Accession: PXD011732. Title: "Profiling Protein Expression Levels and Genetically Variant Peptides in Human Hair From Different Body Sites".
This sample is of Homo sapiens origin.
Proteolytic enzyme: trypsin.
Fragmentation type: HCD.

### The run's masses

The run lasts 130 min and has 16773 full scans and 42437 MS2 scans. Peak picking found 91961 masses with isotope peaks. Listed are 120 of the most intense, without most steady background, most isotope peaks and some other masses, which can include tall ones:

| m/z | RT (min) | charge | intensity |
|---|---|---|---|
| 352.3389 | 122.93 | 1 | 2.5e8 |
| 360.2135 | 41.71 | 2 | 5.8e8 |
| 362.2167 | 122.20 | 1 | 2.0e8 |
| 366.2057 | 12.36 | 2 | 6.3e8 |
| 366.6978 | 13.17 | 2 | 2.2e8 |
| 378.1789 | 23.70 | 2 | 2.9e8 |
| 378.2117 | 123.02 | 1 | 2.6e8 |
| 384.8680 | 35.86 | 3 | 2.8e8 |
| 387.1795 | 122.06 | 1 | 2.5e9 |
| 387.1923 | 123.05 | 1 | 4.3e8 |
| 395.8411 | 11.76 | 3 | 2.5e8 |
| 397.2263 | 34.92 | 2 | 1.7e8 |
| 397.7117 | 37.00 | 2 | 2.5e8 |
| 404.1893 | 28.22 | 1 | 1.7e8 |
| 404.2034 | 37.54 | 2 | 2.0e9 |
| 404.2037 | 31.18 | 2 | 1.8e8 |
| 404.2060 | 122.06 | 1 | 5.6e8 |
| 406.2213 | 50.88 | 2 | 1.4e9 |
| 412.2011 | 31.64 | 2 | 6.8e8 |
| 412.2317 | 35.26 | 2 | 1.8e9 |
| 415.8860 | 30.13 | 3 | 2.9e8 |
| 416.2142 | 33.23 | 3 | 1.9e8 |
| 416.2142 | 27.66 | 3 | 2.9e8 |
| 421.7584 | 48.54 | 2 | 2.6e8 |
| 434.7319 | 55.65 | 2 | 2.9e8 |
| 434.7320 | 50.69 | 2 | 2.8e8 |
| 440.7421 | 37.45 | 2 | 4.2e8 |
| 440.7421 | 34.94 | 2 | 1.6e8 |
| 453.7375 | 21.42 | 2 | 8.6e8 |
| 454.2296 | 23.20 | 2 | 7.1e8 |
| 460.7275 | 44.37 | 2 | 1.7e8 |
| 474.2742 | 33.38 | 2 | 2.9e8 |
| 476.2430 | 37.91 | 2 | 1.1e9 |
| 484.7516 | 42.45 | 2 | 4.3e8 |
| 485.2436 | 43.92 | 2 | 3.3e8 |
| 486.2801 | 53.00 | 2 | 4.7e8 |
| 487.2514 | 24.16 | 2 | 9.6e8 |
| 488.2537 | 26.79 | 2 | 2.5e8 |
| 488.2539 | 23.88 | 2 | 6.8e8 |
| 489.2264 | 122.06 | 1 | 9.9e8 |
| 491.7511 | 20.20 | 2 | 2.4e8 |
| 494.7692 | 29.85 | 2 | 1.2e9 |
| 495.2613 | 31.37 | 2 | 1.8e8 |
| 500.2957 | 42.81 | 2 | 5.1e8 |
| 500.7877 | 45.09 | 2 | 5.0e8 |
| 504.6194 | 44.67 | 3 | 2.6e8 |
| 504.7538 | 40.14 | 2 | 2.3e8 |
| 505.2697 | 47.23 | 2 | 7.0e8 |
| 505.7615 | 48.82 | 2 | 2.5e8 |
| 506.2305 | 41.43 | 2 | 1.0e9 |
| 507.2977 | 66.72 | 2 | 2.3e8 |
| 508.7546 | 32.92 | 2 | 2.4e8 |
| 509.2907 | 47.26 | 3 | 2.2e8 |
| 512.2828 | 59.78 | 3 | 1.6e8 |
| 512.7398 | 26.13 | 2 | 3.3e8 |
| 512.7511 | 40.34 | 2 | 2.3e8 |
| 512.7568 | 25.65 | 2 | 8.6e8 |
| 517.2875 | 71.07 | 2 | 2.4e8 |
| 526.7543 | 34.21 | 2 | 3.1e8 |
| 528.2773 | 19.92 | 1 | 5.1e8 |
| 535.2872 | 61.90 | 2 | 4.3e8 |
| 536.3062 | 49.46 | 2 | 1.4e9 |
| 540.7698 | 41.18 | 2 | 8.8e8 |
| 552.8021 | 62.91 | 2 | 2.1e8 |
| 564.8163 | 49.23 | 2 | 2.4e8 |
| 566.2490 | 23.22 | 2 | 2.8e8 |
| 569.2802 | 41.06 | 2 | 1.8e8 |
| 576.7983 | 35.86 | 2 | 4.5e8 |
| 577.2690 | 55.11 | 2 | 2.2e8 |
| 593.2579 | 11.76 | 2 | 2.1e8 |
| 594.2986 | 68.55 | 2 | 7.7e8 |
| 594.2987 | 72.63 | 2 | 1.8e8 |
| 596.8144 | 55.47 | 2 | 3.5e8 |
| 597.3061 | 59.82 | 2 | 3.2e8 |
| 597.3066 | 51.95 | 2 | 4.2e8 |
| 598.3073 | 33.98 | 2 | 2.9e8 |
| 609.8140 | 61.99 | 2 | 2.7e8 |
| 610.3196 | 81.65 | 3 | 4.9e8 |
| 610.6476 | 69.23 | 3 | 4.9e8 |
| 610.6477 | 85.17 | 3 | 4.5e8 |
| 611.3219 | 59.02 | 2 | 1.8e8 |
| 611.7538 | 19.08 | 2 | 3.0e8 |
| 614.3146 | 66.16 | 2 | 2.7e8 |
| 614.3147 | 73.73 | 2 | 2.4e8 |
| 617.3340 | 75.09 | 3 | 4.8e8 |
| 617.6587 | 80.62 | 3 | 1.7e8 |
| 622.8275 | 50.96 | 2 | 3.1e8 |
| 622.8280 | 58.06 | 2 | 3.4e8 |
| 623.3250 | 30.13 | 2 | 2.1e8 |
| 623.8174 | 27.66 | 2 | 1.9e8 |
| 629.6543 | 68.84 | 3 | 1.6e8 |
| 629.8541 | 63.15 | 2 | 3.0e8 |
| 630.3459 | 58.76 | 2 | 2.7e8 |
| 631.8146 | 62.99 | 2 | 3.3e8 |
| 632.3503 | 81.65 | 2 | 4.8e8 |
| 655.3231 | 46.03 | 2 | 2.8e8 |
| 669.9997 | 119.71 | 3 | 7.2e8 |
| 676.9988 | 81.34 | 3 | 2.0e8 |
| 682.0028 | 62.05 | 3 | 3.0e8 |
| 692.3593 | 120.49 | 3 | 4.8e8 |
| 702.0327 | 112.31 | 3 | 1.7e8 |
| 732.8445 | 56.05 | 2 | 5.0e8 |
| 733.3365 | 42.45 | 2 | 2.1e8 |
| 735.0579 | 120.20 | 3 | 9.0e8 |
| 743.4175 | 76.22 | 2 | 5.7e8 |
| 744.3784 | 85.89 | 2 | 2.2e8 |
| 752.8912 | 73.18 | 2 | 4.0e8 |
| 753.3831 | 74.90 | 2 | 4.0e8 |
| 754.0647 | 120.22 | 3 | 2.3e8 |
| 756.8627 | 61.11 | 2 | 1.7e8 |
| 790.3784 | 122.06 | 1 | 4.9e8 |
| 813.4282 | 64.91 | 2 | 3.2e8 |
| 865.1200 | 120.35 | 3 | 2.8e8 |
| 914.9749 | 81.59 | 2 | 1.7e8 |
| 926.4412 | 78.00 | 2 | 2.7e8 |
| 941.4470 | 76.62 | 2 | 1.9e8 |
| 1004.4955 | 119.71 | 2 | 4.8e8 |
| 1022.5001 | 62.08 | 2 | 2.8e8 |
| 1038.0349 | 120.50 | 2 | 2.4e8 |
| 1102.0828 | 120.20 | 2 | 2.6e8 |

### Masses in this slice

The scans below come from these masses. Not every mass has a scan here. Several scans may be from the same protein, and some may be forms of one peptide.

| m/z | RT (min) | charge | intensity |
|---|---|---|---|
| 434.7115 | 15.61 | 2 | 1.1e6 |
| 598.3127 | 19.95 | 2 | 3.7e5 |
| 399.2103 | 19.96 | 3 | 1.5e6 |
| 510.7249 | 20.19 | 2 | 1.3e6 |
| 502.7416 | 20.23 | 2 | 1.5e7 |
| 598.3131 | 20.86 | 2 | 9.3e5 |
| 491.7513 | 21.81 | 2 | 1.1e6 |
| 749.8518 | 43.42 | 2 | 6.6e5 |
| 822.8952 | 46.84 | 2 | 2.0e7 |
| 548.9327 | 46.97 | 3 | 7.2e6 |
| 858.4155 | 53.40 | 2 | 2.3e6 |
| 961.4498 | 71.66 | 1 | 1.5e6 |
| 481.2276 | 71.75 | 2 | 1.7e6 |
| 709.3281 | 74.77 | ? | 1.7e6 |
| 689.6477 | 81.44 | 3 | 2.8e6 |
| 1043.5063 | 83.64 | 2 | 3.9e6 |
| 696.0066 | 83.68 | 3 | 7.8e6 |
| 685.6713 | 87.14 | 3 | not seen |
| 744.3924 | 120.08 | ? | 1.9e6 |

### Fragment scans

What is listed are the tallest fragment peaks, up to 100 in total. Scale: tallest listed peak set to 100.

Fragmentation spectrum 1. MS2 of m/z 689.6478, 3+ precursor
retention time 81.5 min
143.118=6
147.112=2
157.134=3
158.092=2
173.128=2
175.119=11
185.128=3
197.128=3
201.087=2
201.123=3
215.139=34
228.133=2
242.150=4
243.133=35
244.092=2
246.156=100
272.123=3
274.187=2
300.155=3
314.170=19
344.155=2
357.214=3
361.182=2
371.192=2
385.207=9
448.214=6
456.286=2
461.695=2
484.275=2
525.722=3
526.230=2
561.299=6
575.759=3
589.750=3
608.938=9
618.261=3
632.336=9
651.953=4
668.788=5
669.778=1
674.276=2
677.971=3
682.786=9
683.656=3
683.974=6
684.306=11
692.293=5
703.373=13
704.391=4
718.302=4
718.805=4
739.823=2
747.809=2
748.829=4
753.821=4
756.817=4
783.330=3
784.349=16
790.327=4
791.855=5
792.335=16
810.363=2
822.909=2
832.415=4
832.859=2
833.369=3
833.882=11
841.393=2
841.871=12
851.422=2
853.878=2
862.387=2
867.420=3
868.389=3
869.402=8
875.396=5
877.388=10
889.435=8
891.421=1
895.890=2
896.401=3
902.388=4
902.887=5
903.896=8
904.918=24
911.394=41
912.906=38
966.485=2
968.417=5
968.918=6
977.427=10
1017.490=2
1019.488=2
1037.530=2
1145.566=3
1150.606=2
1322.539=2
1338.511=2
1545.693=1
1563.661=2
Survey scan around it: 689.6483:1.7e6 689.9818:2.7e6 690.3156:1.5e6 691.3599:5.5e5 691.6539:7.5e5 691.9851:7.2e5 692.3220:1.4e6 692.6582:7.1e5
Proposed peptide: LEAAVAEAEQQGEAALSDAR and a calcium ion in place of two protons (+37.947 Da), position not fixed by the fragments
Posterior probability: 90%
Close rivals: none
Protein: Keratin, type II cuticular Hb5 (KRT85, P78386) (or a close relative)
Explained peaks: [(246.156, "y2+"), (912.906, "y18++"), (243.133, "b2+"), (215.139, "a2+"), (314.170, "b3+"), (792.335, "y15++"), (703.373, "y7+"), (841.871, "y16++"), (175.119, "y1+"), (684.306, "precursor-NH3+++ 13C"), (877.388, "y17++"), (977.427, "y19++"), (385.207, "b4+"), (608.938, "y18+++"), (632.336, "y6+"), (889.435, "y9+"), (903.896, "y18-H2O++"), (683.974, "precursor-NH3+++"), (968.918, "y19-NH3++"), (561.299, "y5+"), (448.214, "y4+"), (692.293, "y13++"), (968.417, "y19-H2O++"), (756.817, "y14++"), (832.415, "y8+"), (651.953, "y19+++"), (242.150, "internal AAV"), (157.134, "internal AL-CO"), (357.214, "a4+"), (201.123, "internal LS"), (272.123, "internal EAA"), (783.330, "y15-H2O++"), (300.155, "internal VAE"), (868.389, "y17-H2O++"), (185.128, "internal AL"), (484.275, "b5+"), (1017.490, "y10+"), (201.087, "internal EA"), (361.182, "y3+"), (371.192, "internal EAAV"), (747.809, "y14-H2O++"), (158.092, "y1-NH3+"), (344.155, "y3-NH3+"), (173.128, "internal LS-CO"), (832.859, "y16-H2O++")]

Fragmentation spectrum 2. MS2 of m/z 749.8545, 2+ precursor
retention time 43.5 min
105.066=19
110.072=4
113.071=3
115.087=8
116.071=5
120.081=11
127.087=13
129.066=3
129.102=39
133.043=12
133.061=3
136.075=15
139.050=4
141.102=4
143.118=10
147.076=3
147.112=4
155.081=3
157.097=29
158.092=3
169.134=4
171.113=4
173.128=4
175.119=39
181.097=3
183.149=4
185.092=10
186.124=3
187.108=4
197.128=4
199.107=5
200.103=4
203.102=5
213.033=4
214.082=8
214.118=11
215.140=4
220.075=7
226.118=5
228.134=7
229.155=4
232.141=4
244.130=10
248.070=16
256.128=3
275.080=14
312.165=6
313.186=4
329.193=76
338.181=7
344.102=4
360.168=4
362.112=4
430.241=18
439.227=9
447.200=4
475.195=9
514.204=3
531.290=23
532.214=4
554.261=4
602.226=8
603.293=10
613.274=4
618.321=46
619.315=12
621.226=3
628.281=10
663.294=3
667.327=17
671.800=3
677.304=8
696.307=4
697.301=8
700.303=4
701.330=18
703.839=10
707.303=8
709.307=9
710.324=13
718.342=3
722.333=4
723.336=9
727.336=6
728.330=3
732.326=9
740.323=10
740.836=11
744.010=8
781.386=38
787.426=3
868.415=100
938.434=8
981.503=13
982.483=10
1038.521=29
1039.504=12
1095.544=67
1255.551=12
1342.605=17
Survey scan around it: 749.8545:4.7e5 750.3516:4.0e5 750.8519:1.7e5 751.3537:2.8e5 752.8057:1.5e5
Proposed peptide: GVSC(cam)GGLSYSTTPGR
Posterior probability: 99%
Close rivals: none
Protein: Keratin, type II cuticular Hb5 (KRT85, P78386) (or a close relative)
Explained peaks: [(868.415, "y8+"), (329.193, "y3+"), (1095.544, "y11+"), (618.321, "y6+"), (175.119, "y1+"), (129.102, "a2+"), (781.386, "y7+"), (157.097, "b2+"), (1038.521, "y10+"), (531.290, "y5+"), (430.241, "y4+"), (1342.605, "y13+"), (248.070, "internal SC(cam)"), (136.075, "imm. Y"), (275.080, "internal C(cam)GG"), (981.503, "y9+"), (127.087, "internal PG-CO"), (133.043, "imm. C(cam)"), (185.092, "internal TT-H2O"), (244.130, "b3+"), (143.118, "internal GL-CO"), (220.075, "internal SC(cam)-CO"), (228.134, "internal GGL"), (312.165, "y3-NH3+"), (203.102, "internal TT"), (226.118, "b3-H2O+"), (199.107, "internal TP"), (187.108, "internal VS"), (362.112, "internal SC(cam)GG"), (232.141, "y2+"), (171.113, "internal GL"), (700.303, "b8-H2O+"), (613.274, "b7-H2O+"), (181.097, "internal TP-H2O"), (671.800, "y13++"), (256.128, "internal TPG"), (663.294, "y13-NH3++"), (158.092, "y1-NH3+"), (155.081, "internal PG")]

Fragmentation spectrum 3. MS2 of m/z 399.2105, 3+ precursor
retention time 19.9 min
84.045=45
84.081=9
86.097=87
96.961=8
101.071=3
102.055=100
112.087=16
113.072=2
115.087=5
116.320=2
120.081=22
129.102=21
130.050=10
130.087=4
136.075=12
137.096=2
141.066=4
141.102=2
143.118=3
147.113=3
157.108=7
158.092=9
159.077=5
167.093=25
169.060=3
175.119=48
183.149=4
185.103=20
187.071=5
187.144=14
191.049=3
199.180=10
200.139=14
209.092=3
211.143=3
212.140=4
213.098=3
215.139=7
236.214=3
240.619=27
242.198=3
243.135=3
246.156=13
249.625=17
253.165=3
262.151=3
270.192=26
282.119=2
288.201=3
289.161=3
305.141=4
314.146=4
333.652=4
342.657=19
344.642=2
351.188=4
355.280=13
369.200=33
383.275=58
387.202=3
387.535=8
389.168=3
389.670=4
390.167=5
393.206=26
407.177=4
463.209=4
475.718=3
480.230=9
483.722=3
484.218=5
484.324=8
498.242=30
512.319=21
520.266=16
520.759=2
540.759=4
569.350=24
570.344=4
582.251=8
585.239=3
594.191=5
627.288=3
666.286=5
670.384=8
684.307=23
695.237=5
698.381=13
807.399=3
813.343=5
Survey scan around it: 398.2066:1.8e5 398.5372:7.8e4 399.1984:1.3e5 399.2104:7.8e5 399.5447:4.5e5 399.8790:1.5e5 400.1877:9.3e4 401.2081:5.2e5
Proposed peptide: RLLEGEEH(cam)R
Posterior probability: 90%
Close rivals: none
Protein: Keratin, type II cuticular Hb5 (KRT85, P78386) (or a close relative)
Explained peaks: [(102.055, "imm. E"), (86.097, "imm. L/I"), (383.275, "b3+"), (175.119, "y1+"), (84.045, "imm. E-H2O"), (369.200, "y2+"), (498.242, "y3+"), (240.619, "y3-H2O++"), (393.206, "precursor-H2O+++"), (270.192, "b2+"), (684.307, "y5+"), (512.319, "b4+"), (185.103, "y2++"), (342.657, "y5++"), (249.625, "y3++"), (520.266, "y8++"), (112.087, "imm. R-NH3"), (355.280, "a3+"), (698.381, "b6+"), (480.230, "y3-H2O+"), (158.092, "y1-NH3+"), (484.324, "a4+"), (670.384, "a6+"), (215.139, "internal LE-CO"), (157.108, "y1-H2O+"), (187.071, "internal EG"), (159.077, "internal EG-CO"), (813.343, "y6+"), (314.146, "y4++"), (305.141, "y4-H2O++"), (333.652, "y5-H2O++"), (351.188, "y2-H2O+"), (407.177, "y6++"), (627.288, "y4+"), (253.165, "b2-NH3+"), (243.135, "internal LE"), (169.060, "internal EG-H2O"), (242.198, "a2+")]

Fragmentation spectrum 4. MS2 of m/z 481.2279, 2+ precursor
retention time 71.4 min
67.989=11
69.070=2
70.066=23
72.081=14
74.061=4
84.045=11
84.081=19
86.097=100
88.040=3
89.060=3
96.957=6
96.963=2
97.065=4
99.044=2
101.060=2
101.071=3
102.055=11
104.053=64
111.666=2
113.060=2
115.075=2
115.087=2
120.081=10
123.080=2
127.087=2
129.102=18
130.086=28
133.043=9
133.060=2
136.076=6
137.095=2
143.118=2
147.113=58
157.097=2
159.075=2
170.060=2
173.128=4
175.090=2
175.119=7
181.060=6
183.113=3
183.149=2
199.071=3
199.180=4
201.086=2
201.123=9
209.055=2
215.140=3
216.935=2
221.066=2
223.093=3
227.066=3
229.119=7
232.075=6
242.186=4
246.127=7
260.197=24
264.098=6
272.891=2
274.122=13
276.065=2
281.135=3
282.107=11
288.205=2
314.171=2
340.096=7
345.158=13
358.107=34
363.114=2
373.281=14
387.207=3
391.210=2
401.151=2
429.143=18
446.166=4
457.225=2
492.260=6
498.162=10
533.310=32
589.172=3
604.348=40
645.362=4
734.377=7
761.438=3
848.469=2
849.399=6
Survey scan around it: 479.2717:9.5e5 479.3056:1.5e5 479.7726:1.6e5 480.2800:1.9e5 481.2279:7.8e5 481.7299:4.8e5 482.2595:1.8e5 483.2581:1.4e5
Proposed peptide: (pyro)-QDMAC(cam)LLK
Posterior probability: 99%
Close rivals: none
Protein: Keratin, type II cuticular Hb5 (KRT85, P78386) (or a close relative)
Explained peaks: [(86.097, "imm. L/I"), (104.053, "imm. M"), (147.113, "y1+"), (604.348, "y5+"), (358.107, "b3+"), (533.310, "y4+"), (130.086, "y1-NH3+"), (260.197, "y2+"), (84.081, "imm. K-NH3"), (129.102, "y1-H2O+"), (429.143, "b4+"), (373.281, "y3+"), (274.122, "internal C(cam)L"), (345.158, "internal AC(cam)L"), (84.045, "a1+"), (133.043, "imm. C(cam)"), (246.127, "internal C(cam)L-CO"), (340.096, "b3-H2O+"), (232.075, "internal AC(cam)"), (242.186, "y2-H2O+"), (589.172, "b5+"), (387.207, "internal C(cam)LL"), (227.066, "b2+"), (101.071, "imm. Q"), (199.071, "a2+"), (88.040, "imm. D"), (401.151, "a4+"), (363.114, "internal MAC(cam)"), (209.055, "b2-H2O+")]

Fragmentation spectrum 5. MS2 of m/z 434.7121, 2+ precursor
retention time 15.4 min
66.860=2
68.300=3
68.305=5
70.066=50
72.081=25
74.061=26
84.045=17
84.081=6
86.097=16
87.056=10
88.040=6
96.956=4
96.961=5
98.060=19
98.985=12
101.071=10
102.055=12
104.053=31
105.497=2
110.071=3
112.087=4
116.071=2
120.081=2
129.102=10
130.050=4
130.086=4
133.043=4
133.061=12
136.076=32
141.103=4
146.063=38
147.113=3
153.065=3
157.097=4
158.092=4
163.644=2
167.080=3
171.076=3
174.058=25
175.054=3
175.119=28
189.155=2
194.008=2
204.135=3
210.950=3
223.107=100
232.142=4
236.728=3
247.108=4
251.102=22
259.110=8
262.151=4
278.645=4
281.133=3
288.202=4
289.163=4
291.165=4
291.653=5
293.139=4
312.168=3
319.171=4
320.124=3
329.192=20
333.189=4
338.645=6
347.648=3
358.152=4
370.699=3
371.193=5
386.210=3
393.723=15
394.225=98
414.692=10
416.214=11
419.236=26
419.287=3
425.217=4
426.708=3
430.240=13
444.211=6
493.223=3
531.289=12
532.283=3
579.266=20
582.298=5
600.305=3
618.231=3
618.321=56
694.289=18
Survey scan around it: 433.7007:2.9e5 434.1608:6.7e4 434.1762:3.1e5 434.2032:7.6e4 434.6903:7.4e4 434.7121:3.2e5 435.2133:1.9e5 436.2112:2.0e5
Relative to scan 2, the neutral mass is about 630.28 Da lighter. The peaks in common include that scan's y1+, y2+, y3+, y4+, y5+ and y6+.
Proposed peptide: SYSTTPGR
Posterior probability: 99%
Close rivals: none
Protein: Keratin, type II cuticular Hb5 (KRT85, P78386) (or a close relative)
Explained peaks: [(223.107, "a2+"), (618.321, "y6+"), (70.066, "imm. P"), (136.076, "imm. Y"), (175.119, "y1+"), (74.061, "imm. T"), (251.102, "b2+"), (329.192, "y3+"), (430.240, "y4+"), (531.289, "y5+"), (112.087, "imm. R-NH3"), (158.092, "y1-NH3+"), (232.142, "y2+"), (320.124, "b3-H2O+"), (600.305, "y6-H2O+"), (312.168, "y3-NH3+")]

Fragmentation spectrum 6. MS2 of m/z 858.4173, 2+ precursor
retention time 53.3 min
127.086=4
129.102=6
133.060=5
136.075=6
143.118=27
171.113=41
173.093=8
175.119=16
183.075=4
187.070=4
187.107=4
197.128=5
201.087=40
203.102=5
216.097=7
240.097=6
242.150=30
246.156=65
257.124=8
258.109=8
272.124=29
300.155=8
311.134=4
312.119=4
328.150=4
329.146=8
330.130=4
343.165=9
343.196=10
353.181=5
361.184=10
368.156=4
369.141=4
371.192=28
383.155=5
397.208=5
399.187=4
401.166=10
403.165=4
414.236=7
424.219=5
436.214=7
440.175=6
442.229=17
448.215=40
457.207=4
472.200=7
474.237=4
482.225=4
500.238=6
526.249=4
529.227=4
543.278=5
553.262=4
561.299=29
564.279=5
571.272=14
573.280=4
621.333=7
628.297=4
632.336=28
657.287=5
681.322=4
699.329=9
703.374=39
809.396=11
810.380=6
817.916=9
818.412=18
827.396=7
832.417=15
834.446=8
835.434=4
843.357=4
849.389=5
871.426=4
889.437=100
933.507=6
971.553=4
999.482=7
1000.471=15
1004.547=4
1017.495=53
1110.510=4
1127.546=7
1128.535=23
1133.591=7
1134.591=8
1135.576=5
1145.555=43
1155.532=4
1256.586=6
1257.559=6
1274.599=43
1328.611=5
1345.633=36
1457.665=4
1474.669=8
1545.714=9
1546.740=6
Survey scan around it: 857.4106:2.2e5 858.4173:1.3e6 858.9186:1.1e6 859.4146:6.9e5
Relative to scan 1, the neutral mass is about 351.10 Da lighter. Shared peaks include scan 1's y3+, y4+, y5+, y6+, y7+, y8+, y9+ and y10+.
Proposed peptide: AVAEAEQQGEAALSDAR
Posterior probability: 99%
Close rivals: none
Protein: Keratin, type II cuticular Hb5 (KRT85, P78386) (or a close relative)
Explained peaks: [(889.437, "y9+"), (246.156, "y2+"), (1017.495, "y10+"), (1145.555, "y11+"), (1274.599, "y12+"), (171.113, "b2+"), (448.215, "y4+"), (201.087, "internal AE"), (703.374, "y7+"), (1345.633, "y13+"), (242.150, "b3+"), (272.124, "internal AEA"), (561.299, "y5+"), (371.192, "b4+"), (632.336, "y6+"), (143.118, "a2+"), (1128.535, "y11-NH3+"), (442.229, "b5+"), (175.119, "y1+"), (832.417, "y8+"), (1000.471, "y10-NH3+"), (571.272, "b6+"), (361.184, "y3+"), (401.166, "internal AEAE"), (343.196, "a4+"), (699.329, "b7+"), (1545.714, "y15+"), (1474.669, "y14+"), (329.146, "internal AEQ"), (173.093, "internal AE-CO"), (258.109, "internal EQ"), (300.155, "internal VAE"), (257.124, "internal QQ"), (999.482, "y10-H2O+"), (414.236, "a5+"), (827.396, "b8+"), (436.214, "y9-H2O++"), (1127.546, "y11-H2O+"), (240.097, "internal EQ-H2O"), (1257.559, "y12-NH3+"), (1256.586, "y12-H2O+"), (1328.611, "y13-NH3+"), (564.279, "y11-H2O++"), (353.181, "b4-H2O+"), (543.278, "a6+"), (424.219, "b5-H2O+"), (553.262, "b6-H2O+"), (1155.532, "b12+"), (312.119, "internal EAE-H2O"), (311.134, "internal AEQ-H2O"), (573.280, "y11++"), (681.322, "b7-H2O+"), (457.207, "internal AEQQ"), (330.130, "internal EAE"), (187.070, "internal GE"), (871.426, "y9-H2O+"), (183.075, "internal AE-H2O")]

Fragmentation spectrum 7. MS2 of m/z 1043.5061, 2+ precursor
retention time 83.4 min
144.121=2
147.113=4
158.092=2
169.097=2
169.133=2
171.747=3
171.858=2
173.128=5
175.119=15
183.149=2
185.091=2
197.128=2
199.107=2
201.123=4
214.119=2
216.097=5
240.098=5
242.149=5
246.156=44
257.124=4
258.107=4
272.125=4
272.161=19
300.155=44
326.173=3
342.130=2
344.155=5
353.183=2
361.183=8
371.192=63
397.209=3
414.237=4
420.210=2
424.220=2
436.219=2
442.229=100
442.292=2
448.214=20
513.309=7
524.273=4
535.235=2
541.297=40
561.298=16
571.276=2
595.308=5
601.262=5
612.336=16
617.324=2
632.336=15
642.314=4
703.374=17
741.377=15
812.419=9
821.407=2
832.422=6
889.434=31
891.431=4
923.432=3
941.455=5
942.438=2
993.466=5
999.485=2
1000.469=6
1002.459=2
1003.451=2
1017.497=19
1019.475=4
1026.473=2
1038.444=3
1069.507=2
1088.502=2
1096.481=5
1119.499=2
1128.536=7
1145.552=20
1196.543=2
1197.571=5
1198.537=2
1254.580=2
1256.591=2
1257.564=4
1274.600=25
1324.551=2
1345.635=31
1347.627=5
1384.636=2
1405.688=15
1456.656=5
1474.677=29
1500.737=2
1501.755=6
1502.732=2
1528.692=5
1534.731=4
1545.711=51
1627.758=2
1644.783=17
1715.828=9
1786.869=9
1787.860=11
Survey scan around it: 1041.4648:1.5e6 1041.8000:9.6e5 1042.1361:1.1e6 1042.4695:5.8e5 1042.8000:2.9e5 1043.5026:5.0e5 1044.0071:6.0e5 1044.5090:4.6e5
Against scan 1, the neutral mass is about 19.08 Da heavier. The peaks in common include that scan's y3+, y4+, y5+, y6+, y7+, y8+, y9+ and y10+.
Proposed peptide: (cam)-LEAAVAEAEQQGEAALSDAR
Posterior probability: 60%
Close rivals: LE(cam)AAVAEAEQQGEAALSDAR, probability 15%
Protein: Keratin, type II cuticular Hb5 (KRT85, P78386) (or a close relative), if the peptide is right
Explained peaks, taking the likeliest candidate: [(442.229, "b4+"), (371.192, "b3+"), (1545.711, "y15+"), (300.155, "b2+"), (246.156, "y2+"), (541.297, "b5+"), (889.434, "y9+"), (1345.635, "y13+"), (1474.677, "y14+"), (1274.600, "y12+"), (1145.552, "y11+"), (448.214, "y4+"), (272.161, "a2+"), (1017.497, "y10+"), (703.374, "y7+"), (1644.783, "y16+"), (561.298, "y5+"), (612.336, "b6+"), (741.377, "b7+"), (175.119, "y1+"), (632.336, "y6+"), (1787.860, "y18+ 13C"), (812.419, "b8+"), (1786.869, "y18+"), (1715.828, "y17+"), (361.183, "y3+"), (1128.536, "y11-NH3+"), (832.422, "y8+"), (1000.469, "y10-NH3+"), (941.455, "b9+"), (1197.571, "b11+"), (240.098, "internal EQ-H2O"), (1528.692, "y15-NH3+"), (344.155, "y3-NH3+"), (242.149, "internal AAV"), (1456.656, "y14-H2O+"), (173.128, "internal LS-CO"), (201.123, "internal LS"), (257.124, "internal QQ"), (1257.564, "y12-NH3+"), (272.125, "internal EAA"), (258.107, "internal EQ"), (414.237, "a4+"), (1627.758, "y16-NH3+"), (424.220, "b4-H2O+"), (353.183, "b3-H2O+"), (999.485, "y10-H2O+"), (1256.591, "y12-H2O+"), (1069.507, "b10+"), (158.092, "y1-NH3+")]

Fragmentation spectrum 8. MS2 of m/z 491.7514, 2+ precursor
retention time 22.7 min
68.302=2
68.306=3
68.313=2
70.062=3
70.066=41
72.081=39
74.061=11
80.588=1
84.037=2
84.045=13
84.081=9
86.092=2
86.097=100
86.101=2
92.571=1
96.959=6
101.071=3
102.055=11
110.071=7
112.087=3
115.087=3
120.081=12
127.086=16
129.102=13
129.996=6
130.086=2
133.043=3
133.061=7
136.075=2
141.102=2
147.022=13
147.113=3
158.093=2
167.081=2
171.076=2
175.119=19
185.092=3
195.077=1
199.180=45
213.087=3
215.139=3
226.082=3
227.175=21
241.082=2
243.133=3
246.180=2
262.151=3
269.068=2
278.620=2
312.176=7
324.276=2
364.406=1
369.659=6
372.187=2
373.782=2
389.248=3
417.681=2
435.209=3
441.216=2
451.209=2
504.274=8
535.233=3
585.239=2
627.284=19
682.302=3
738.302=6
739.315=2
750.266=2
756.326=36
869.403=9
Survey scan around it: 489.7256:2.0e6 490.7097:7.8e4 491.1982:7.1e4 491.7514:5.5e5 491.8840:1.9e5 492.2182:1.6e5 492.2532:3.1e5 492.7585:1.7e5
Proposed peptide: LLEGEEHR
Posterior probability: 98%
Close rivals: none
Protein: Keratin, type II cuticular Hb5 (KRT85, P78386) (or a close relative)
Explained peaks: [(86.097, "imm. L/I"), (199.180, "a2+"), (756.326, "y6+"), (227.175, "b2+"), (627.284, "y5+"), (175.119, "y1+"), (84.045, "imm. E-H2O"), (102.055, "imm. E"), (869.403, "y7+"), (312.176, "y2+"), (110.071, "imm. H"), (369.659, "y6-H2O++"), (112.087, "imm. R-NH3"), (215.139, "internal LE-CO"), (243.133, "internal LE"), (435.209, "y7++"), (441.216, "y3+"), (158.093, "y1-NH3+")]

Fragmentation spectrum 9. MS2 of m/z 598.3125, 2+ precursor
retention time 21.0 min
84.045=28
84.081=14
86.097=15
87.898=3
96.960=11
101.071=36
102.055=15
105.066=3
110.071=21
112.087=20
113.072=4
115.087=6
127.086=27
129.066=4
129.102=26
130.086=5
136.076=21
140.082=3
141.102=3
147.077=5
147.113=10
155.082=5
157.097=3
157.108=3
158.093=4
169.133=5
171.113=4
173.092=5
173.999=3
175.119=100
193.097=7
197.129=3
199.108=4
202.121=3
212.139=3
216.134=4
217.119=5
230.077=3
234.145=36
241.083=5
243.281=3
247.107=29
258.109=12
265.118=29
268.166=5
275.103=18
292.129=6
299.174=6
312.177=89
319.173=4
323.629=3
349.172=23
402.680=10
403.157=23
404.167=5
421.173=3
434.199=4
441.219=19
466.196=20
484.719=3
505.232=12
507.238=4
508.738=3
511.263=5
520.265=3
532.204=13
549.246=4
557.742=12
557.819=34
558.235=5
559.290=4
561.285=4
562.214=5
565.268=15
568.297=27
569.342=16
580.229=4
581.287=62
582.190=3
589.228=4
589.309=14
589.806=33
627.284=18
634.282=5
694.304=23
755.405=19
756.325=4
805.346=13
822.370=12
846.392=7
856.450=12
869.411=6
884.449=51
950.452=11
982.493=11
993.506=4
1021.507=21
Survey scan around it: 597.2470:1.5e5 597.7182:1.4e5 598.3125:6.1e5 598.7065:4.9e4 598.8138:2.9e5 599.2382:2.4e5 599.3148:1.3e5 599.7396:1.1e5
Proposed peptide: (cam)-RLLEGEEHR
Posterior probability: 40%
Close rivals: none
Protein: Keratin, type II cuticular Hb5 (KRT85, P78386) (or a close relative), if the peptide is right
Explained peaks: [(175.119, "y1+"), (312.177, "y2+"), (884.449, "b7+"), (84.045, "imm. E-H2O"), (1021.507, "b8+"), (110.071, "imm. H"), (112.087, "imm. R-NH3"), (441.219, "y3+"), (755.405, "b6+"), (627.284, "y5+"), (569.342, "b4+"), (86.097, "imm. L/I"), (102.055, "imm. E"), (589.309, "precursor-H2O++"), (856.450, "a7+"), (982.493, "y8+"), (869.411, "y7+"), (756.325, "y6+"), (993.506, "a8+"), (158.093, "y1-NH3+"), (157.108, "y1-H2O+")]

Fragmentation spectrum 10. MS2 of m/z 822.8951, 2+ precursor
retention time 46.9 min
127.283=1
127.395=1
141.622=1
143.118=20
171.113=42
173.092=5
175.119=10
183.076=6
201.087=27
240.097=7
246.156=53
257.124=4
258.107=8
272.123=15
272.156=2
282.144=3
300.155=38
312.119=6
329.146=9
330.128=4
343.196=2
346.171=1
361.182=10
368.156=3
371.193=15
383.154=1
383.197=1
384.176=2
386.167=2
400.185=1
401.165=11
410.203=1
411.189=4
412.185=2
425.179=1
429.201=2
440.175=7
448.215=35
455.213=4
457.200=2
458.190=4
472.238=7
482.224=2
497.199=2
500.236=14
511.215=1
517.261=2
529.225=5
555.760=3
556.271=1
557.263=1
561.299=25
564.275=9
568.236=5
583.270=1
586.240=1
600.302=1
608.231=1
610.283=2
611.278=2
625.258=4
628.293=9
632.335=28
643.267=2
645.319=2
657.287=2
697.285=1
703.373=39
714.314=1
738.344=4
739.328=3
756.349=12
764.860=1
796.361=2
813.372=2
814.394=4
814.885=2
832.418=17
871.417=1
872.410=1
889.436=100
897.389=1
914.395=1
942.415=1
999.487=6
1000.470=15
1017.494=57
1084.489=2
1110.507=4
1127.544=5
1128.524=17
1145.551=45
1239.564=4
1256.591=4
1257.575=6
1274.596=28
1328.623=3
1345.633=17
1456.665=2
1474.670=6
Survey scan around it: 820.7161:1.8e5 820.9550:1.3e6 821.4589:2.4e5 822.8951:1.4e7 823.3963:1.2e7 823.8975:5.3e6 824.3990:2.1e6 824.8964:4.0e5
Relative to scan 6, this peptide measures about 71.04 Da lighter. The peaks in common include that scan's y7+, y8+, y9+, y10+, y11+, y12+, y13+ and y14+. Moved by the same mass: that scan's b4+ to 300.155 (b3+ here), b5+ to 371.193 (b4+ here), b6+ to 500.236 (b5+ here), b7+ to 628.293 (b6+ here), b8+ to 756.349 (b7+ here).
Proposed peptide: VAEAEQQGEAALSDAR
Posterior probability: 99%
Close rivals: none
Protein: Keratin, type II cuticular Hb5 (KRT85, P78386) (or a close relative)
Explained peaks: [(889.436, "y9+"), (1017.494, "y10+"), (246.156, "y2+"), (1145.551, "y11+"), (171.113, "b2+"), (703.373, "y7+"), (300.155, "b3+"), (448.215, "y4+"), (632.335, "y6+"), (1274.596, "y12+"), (201.087, "internal AE"), (561.299, "y5+"), (143.118, "a2+"), (1128.524, "y11-NH3+"), (1345.633, "y13+"), (832.418, "y8+"), (371.193, "b4+"), (1000.470, "y10-NH3+"), (272.123, "internal AEA"), (500.236, "b5+"), (756.349, "b7+"), (401.165, "internal AEAE"), (361.182, "y3+"), (175.119, "y1+"), (628.293, "b6+"), (329.146, "internal AEQ"), (564.275, "y11-H2O++"), (258.107, "internal EQ"), (240.097, "internal EQ-H2O"), (472.238, "a5+"), (312.119, "internal EAE-H2O"), (1474.670, "y14+"), (1257.575, "y12-NH3+"), (999.487, "y10-H2O+"), (183.076, "internal AE-H2O"), (173.092, "internal AE-CO"), (1127.544, "y11-H2O+"), (330.128, "internal EAE"), (257.124, "internal QQ"), (1256.591, "y12-H2O+"), (458.190, "internal EAEQ"), (738.344, "b7-H2O+"), (739.328, "b7-NH3+"), (282.144, "b3-H2O+"), (368.156, "internal EQQ-H2O"), (482.224, "b5-H2O+"), (457.200, "internal AEQQ"), (610.283, "b6-H2O+"), (1084.489, "b11+"), (386.167, "internal EQQ"), (1456.665, "y14-H2O+"), (343.196, "a4+"), (813.372, "b8+"), (872.410, "y9-NH3+"), (942.415, "b9+"), (600.302, "a6+")]

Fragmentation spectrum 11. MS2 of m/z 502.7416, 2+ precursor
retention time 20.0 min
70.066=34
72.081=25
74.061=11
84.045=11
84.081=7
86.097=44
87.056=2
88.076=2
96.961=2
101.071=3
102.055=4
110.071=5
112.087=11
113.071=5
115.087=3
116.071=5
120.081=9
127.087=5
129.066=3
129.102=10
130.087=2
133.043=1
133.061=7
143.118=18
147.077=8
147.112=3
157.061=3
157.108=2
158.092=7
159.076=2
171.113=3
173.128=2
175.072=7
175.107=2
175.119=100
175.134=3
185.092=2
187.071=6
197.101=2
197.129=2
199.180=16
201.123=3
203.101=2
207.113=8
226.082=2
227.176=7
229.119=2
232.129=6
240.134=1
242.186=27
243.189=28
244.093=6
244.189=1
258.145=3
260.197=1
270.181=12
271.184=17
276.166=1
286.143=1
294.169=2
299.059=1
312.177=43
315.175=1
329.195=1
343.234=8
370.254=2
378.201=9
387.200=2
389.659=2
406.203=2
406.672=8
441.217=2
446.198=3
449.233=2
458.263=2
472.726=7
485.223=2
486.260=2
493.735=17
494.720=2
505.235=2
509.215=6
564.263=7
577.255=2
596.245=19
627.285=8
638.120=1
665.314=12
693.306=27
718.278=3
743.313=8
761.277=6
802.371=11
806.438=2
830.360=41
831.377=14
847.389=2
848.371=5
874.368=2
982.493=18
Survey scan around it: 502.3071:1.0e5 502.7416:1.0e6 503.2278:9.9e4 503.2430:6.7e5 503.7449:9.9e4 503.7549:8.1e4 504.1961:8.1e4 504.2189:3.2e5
Compared with scan 8, the neutral mass is about 21.98 Da heavier. The peaks in common include scan 8's b2+, y1+, y2+, y3+ and y5+. Shifted by that mass, divided by the ion's charge: scan 8's y7++ to 446.198.
Proposed peptide: LLEGEEHR with a sodium ion in place of a proton (+21.982 Da) (unlocalised)
Posterior probability: 90%
Close rivals: none
Protein: Keratin, type II cuticular Hb5 (KRT85, P78386) (or a close relative)
Explained peaks: [(175.119, "y1+"), (86.097, "imm. L/I"), (312.177, "y2+"), (830.360, "b7+"), (693.306, "b6+"), (493.735, "precursor-H2O++"), (199.180, "a2+"), (665.314, "a6+"), (802.371, "a7+"), (84.045, "imm. E-H2O"), (112.087, "imm. R-NH3"), (378.201, "b3+"), (627.285, "y5+"), (564.263, "b5+"), (158.092, "y1-NH3+"), (227.176, "b2+"), (761.277, "y6-NH3+"), (187.071, "internal GE"), (110.071, "imm. H"), (102.055, "imm. E"), (446.198, "y7++"), (441.217, "y3+"), (874.368, "y7-NH3+"), (157.108, "y1-H2O+"), (159.076, "internal GE-CO"), (294.169, "y2-H2O+"), (389.659, "y6++")]

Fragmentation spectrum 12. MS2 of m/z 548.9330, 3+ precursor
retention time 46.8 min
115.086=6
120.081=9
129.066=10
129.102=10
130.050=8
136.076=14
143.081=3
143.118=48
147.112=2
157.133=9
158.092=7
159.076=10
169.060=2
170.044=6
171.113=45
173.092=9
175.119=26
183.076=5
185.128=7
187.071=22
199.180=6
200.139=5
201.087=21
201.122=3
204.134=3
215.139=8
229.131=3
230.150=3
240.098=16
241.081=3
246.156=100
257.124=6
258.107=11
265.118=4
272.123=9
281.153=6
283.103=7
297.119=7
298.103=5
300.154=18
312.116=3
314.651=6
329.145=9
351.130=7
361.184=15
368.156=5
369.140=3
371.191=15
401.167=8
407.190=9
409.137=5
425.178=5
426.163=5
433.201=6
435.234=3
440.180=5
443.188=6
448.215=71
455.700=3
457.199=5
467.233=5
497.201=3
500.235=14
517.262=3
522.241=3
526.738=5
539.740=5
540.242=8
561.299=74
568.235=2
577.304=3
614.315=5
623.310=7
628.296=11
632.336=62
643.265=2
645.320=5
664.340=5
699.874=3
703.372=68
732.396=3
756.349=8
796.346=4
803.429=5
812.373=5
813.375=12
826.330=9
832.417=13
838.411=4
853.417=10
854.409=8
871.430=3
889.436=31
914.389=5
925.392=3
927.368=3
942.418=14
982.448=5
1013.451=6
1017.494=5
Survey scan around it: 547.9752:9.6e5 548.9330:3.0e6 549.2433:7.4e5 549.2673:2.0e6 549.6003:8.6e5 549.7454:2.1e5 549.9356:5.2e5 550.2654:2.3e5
The same neutral mass as scan 10, at another charge and at about the same time. The peaks in common include scan 10's y3+, y4+, y5+, y6+, y7+, y8+, y9+ and y10+.
Proposed peptide: VAEAEQQGEAALSDAR
Posterior probability: 99%
Close rivals: none
Protein: Keratin, type II cuticular Hb5 (KRT85, P78386) (or a close relative)
Explained peaks: [(246.156, "y2+"), (561.299, "y5+"), (448.215, "y4+"), (703.372, "y7+"), (632.336, "y6+"), (143.118, "a2+"), (171.113, "b2+"), (889.436, "y9+"), (175.119, "y1+"), (187.071, "internal GE"), (201.087, "internal AE"), (300.154, "b3+"), (240.098, "internal EQ-H2O"), (361.184, "y3+"), (371.191, "b4+"), (942.418, "b9+"), (500.235, "b5+"), (832.417, "y8+"), (813.375, "b8+"), (258.107, "internal EQ"), (628.296, "b6+"), (159.076, "internal GE-CO"), (157.133, "internal AL-CO"), (173.092, "internal AE-CO"), (272.123, "internal AEA"), (329.145, "internal AEQ"), (756.349, "b7+"), (401.167, "internal AEAE"), (158.092, "y1-NH3+"), (185.128, "internal AL"), (115.086, "internal AA-CO"), (1013.451, "b10+"), (257.124, "internal QQ"), (281.153, "y5++"), (443.188, "internal EQQG"), (1017.494, "y10+"), (183.076, "internal AE-H2O"), (796.346, "b8-NH3+"), (229.131, "y2-NH3+"), (871.430, "y9-H2O+"), (925.392, "b9-NH3+"), (143.081, "internal AA"), (201.122, "internal LS"), (169.060, "internal GE-H2O")]

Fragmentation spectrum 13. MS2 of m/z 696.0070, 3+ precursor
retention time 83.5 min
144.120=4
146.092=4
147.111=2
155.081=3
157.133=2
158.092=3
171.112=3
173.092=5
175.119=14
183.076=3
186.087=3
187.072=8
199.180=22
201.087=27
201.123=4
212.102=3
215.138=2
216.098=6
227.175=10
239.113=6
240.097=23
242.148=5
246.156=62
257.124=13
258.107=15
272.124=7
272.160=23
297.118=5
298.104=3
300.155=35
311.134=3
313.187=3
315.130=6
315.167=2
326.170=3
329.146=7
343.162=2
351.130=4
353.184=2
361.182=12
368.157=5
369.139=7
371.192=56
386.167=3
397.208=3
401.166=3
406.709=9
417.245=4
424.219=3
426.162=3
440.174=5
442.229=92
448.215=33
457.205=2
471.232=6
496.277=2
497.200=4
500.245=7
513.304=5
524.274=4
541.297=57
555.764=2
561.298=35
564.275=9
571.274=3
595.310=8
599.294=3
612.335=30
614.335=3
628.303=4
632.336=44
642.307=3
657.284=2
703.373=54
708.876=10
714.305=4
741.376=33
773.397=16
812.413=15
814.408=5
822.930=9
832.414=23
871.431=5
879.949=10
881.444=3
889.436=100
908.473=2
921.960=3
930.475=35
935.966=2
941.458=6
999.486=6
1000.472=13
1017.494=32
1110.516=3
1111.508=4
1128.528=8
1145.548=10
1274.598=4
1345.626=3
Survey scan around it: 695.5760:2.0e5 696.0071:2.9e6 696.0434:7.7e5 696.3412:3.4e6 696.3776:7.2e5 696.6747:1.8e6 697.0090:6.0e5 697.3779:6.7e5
Against scan 1, the neutral mass is about 19.08 Da heavier. Shared peaks include that scan's y3+, y4+, y5+, y6+, y7+, y8+, y9+ and y10+.
Proposed peptide: (cam)-LEAAVAEAEQQGEAALSDAR
Posterior probability: 85%
Close rivals: none
Protein: Keratin, type II cuticular Hb5 (KRT85, P78386) (or a close relative)
Explained peaks: [(889.436, "y9+"), (442.229, "b4+"), (246.156, "y2+"), (541.297, "b5+"), (371.192, "b3+"), (703.373, "y7+"), (632.336, "y6+"), (300.155, "b2+"), (561.298, "y5+"), (448.215, "y4+"), (741.376, "b7+"), (1017.494, "y10+"), (612.335, "b6+"), (201.087, "internal EA"), (272.160, "a2+"), (240.097, "internal EQ-H2O"), (832.414, "y8+"), (812.413, "b8+"), (258.107, "internal EQ"), (175.119, "y1+"), (1000.472, "y10-NH3+"), (257.124, "internal QQ"), (361.182, "y3+"), (1145.548, "y11+"), (564.275, "y11-H2O++"), (1128.528, "y11-NH3+"), (187.072, "internal GE"), (329.146, "internal AEQ"), (272.124, "internal EAA"), (500.245, "y10-H2O++"), (216.098, "y4-NH3++"), (315.130, "internal QGE"), (941.458, "b9+"), (999.486, "y10-H2O+"), (368.157, "internal EQQ-H2O"), (814.408, "y8-H2O+"), (173.092, "internal EA-CO"), (242.148, "internal AAV"), (871.431, "y9-H2O+"), (297.118, "internal QGE-H2O"), (513.304, "a5+"), (201.123, "internal LS"), (1274.598, "y12+"), (401.166, "internal AEAE"), (186.087, "internal QG"), (313.187, "internal AAVA"), (1345.626, "y13+"), (386.167, "internal EQQ"), (311.134, "internal AEQ-H2O"), (171.112, "b1+"), (158.092, "y1-NH3+"), (424.219, "b4-H2O+"), (183.076, "internal EA-H2O"), (353.184, "b3-H2O+"), (457.205, "internal AEQQ")]

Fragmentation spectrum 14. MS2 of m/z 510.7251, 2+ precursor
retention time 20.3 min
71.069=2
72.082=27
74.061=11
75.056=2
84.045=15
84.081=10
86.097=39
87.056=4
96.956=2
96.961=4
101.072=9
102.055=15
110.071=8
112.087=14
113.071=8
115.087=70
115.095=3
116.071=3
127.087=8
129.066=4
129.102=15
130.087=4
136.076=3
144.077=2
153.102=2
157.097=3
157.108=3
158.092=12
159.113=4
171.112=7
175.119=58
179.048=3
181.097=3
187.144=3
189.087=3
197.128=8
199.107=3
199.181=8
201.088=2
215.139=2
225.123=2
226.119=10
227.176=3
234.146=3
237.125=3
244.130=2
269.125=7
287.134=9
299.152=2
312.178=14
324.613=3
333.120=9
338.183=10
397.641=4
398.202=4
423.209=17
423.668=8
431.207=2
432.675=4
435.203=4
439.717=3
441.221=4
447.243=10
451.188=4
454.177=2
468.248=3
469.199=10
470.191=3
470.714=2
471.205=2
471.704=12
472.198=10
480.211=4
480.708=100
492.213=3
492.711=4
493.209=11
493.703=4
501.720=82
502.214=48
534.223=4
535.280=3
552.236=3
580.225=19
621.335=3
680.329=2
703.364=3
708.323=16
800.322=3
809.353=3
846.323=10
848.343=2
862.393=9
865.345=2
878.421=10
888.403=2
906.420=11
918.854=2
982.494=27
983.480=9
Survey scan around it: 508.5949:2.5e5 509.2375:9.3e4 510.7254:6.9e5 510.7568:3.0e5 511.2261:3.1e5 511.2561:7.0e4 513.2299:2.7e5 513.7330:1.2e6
Compared with scan 8, this peptide measures about 37.95 Da heavier. The peaks in common include scan 8's b2+, y1+, y2+ and y3+. Moved by the same mass, divided by the ion's charge: scan 8's y7++ to 454.177.
Proposed peptide: LLEGEEHR with a calcium ion in place of two protons (+37.947 Da) (unlocalised)
Posterior probability: 90%
Close rivals: none
Protein: Keratin, type II cuticular Hb5 (KRT85, P78386) (or a close relative)
Explained peaks: [(501.720, "precursor-H2O++"), (175.119, "y1+"), (502.214, "precursor-NH3++"), (86.097, "imm. L/I"), (580.225, "b5+"), (423.209, "y3-H2O+"), (102.055, "imm. E"), (84.045, "imm. E-H2O"), (312.178, "y2+"), (112.087, "imm. R-NH3"), (158.092, "y1-NH3+"), (846.323, "b7+"), (199.181, "a2+"), (110.071, "imm. H"), (423.668, "b7++"), (451.188, "b4+"), (397.641, "y6++"), (441.221, "y3+"), (157.108, "y1-H2O+"), (552.236, "a5+"), (227.176, "b2+"), (454.177, "y7++")]

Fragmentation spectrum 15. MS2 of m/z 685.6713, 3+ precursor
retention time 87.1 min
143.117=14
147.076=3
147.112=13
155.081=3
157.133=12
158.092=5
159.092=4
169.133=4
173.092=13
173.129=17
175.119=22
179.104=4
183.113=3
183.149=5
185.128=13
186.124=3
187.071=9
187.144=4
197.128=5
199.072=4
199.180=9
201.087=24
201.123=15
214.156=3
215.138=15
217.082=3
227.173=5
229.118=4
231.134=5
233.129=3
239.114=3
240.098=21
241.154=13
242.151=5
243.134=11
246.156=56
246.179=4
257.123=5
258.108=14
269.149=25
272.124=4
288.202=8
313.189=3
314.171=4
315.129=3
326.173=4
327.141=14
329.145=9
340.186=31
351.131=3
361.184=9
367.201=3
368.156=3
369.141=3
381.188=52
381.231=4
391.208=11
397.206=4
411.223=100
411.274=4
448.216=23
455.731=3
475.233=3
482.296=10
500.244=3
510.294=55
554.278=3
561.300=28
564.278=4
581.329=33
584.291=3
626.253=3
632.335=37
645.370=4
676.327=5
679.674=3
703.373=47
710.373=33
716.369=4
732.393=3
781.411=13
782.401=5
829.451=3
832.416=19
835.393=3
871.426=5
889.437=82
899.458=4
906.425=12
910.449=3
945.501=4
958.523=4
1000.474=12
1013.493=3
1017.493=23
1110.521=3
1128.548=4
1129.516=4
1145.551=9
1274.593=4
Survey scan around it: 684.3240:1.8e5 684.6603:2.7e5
Relative to scan 13, the neutral mass is about 31.01 Da lighter. Shared peaks include scan 13's y5+, y6+, y7+, y8+, y9+, y10+, y11+ and y12+. Moved by the same mass: scan 13's b2+ to 269.149, b3+ to 340.186, b4+ to 411.223, b5+ to 510.294, b6+ to 581.329.
Proposed peptide: (+26)-LEAAVAEAEQQGEAALSDAR
Posterior probability: 90%
Close rivals: none
Protein: Keratin, type II cuticular Hb5 (KRT85, P78386) (or a close relative)
Explained peaks: [(411.223, "b4+"), (889.437, "y9+"), (246.156, "y2+"), (510.294, "b5+"), (703.373, "y7+"), (632.335, "y6+"), (710.373, "b7+"), (581.329, "b6+"), (340.186, "b3+"), (561.300, "y5+"), (269.149, "b2+"), (201.087, "internal EA"), (1017.493, "y10+"), (448.216, "y4+"), (175.119, "y1+"), (240.098, "internal EQ-H2O"), (832.416, "y8+"), (173.129, "internal LS-CO"), (201.123, "internal LS"), (258.108, "internal EQ"), (173.092, "internal EA-CO"), (241.154, "a2+"), (781.411, "b8+"), (185.128, "internal AL"), (157.133, "internal AL-CO"), (1000.474, "y10-NH3+"), (482.296, "a5+"), (187.071, "internal GE"), (1145.551, "y11+"), (361.184, "y3+"), (329.145, "internal AEQ"), (242.151, "internal AAV"), (257.123, "internal QQ"), (158.092, "y1-NH3+"), (871.426, "y9-H2O+"), (564.278, "y11-H2O++"), (1274.593, "y12+"), (272.124, "internal EAA"), (910.449, "b9+"), (315.129, "internal QGE"), (500.244, "y10-H2O++"), (183.113, "internal LS-H2O"), (313.189, "internal AAVA"), (679.674, "precursor-H2O+++")]

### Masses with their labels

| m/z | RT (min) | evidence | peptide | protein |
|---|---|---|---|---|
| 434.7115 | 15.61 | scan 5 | SYSTTPGR | KRT85 (or a close relative) |
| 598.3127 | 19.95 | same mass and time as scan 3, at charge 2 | RLLEGEEH(cam)R | KRT85 (or a close relative) |
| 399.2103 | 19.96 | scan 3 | RLLEGEEH(cam)R | KRT85 (or a close relative) |
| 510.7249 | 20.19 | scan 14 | LLEGEEHR + a calcium ion in place of two protons (+37.947 Da) (site open) | KRT85 (or a close relative) |
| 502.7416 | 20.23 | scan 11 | LLEGEEHR with a sodium ion in place of a proton (+21.982 Da) (unlocalised) | KRT85 (or a close relative) |
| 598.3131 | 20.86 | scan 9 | (cam)-RLLEGEEHR (only a guess) | KRT85 (or a close relative), if the peptide is right |
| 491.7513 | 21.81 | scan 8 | LLEGEEHR | KRT85 (or a close relative) |
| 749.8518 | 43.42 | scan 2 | GVSC(cam)GGLSYSTTPGR | KRT85 (or a close relative) |
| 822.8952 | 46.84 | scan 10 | VAEAEQQGEAALSDAR | KRT85 (or a close relative) |
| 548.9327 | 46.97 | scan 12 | VAEAEQQGEAALSDAR | KRT85 (or a close relative) |
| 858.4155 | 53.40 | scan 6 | AVAEAEQQGEAALSDAR | KRT85 (or a close relative) |
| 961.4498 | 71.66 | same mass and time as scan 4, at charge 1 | (pyro)-QDMAC(cam)LLK | KRT85 (or a close relative) |
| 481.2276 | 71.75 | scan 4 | (pyro)-QDMAC(cam)LLK | KRT85 (or a close relative) |
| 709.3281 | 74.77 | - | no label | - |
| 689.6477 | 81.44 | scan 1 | LEAAVAEAEQQGEAALSDAR + a calcium ion in place of two protons (+37.947 Da) (site open) | KRT85 (or a close relative) |
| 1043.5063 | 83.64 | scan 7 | (cam)-LEAAVAEAEQQGEAALSDAR (uncertain) | KRT85 (or a close relative), if the peptide is right |
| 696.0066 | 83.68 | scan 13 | (cam)-LEAAVAEAEQQGEAALSDAR | KRT85 (or a close relative) |
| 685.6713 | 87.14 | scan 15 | (+26)-LEAAVAEAEQQGEAALSDAR | KRT85 (or a close relative) |
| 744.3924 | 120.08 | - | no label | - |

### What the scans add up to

- Scans 1, 2, 3, 4, 5, 6, 8, 10, 11, 12, 13, 14 and 15: 8 peptides of Keratin, type II cuticular Hb5 (KRT85, P78386). These scans cover residues 363-382, 397-404, 425-433 and 451-465 of its 507 residues. 3 of the peptides could also come from a close relative. Scans 7 and 9 may belong here too.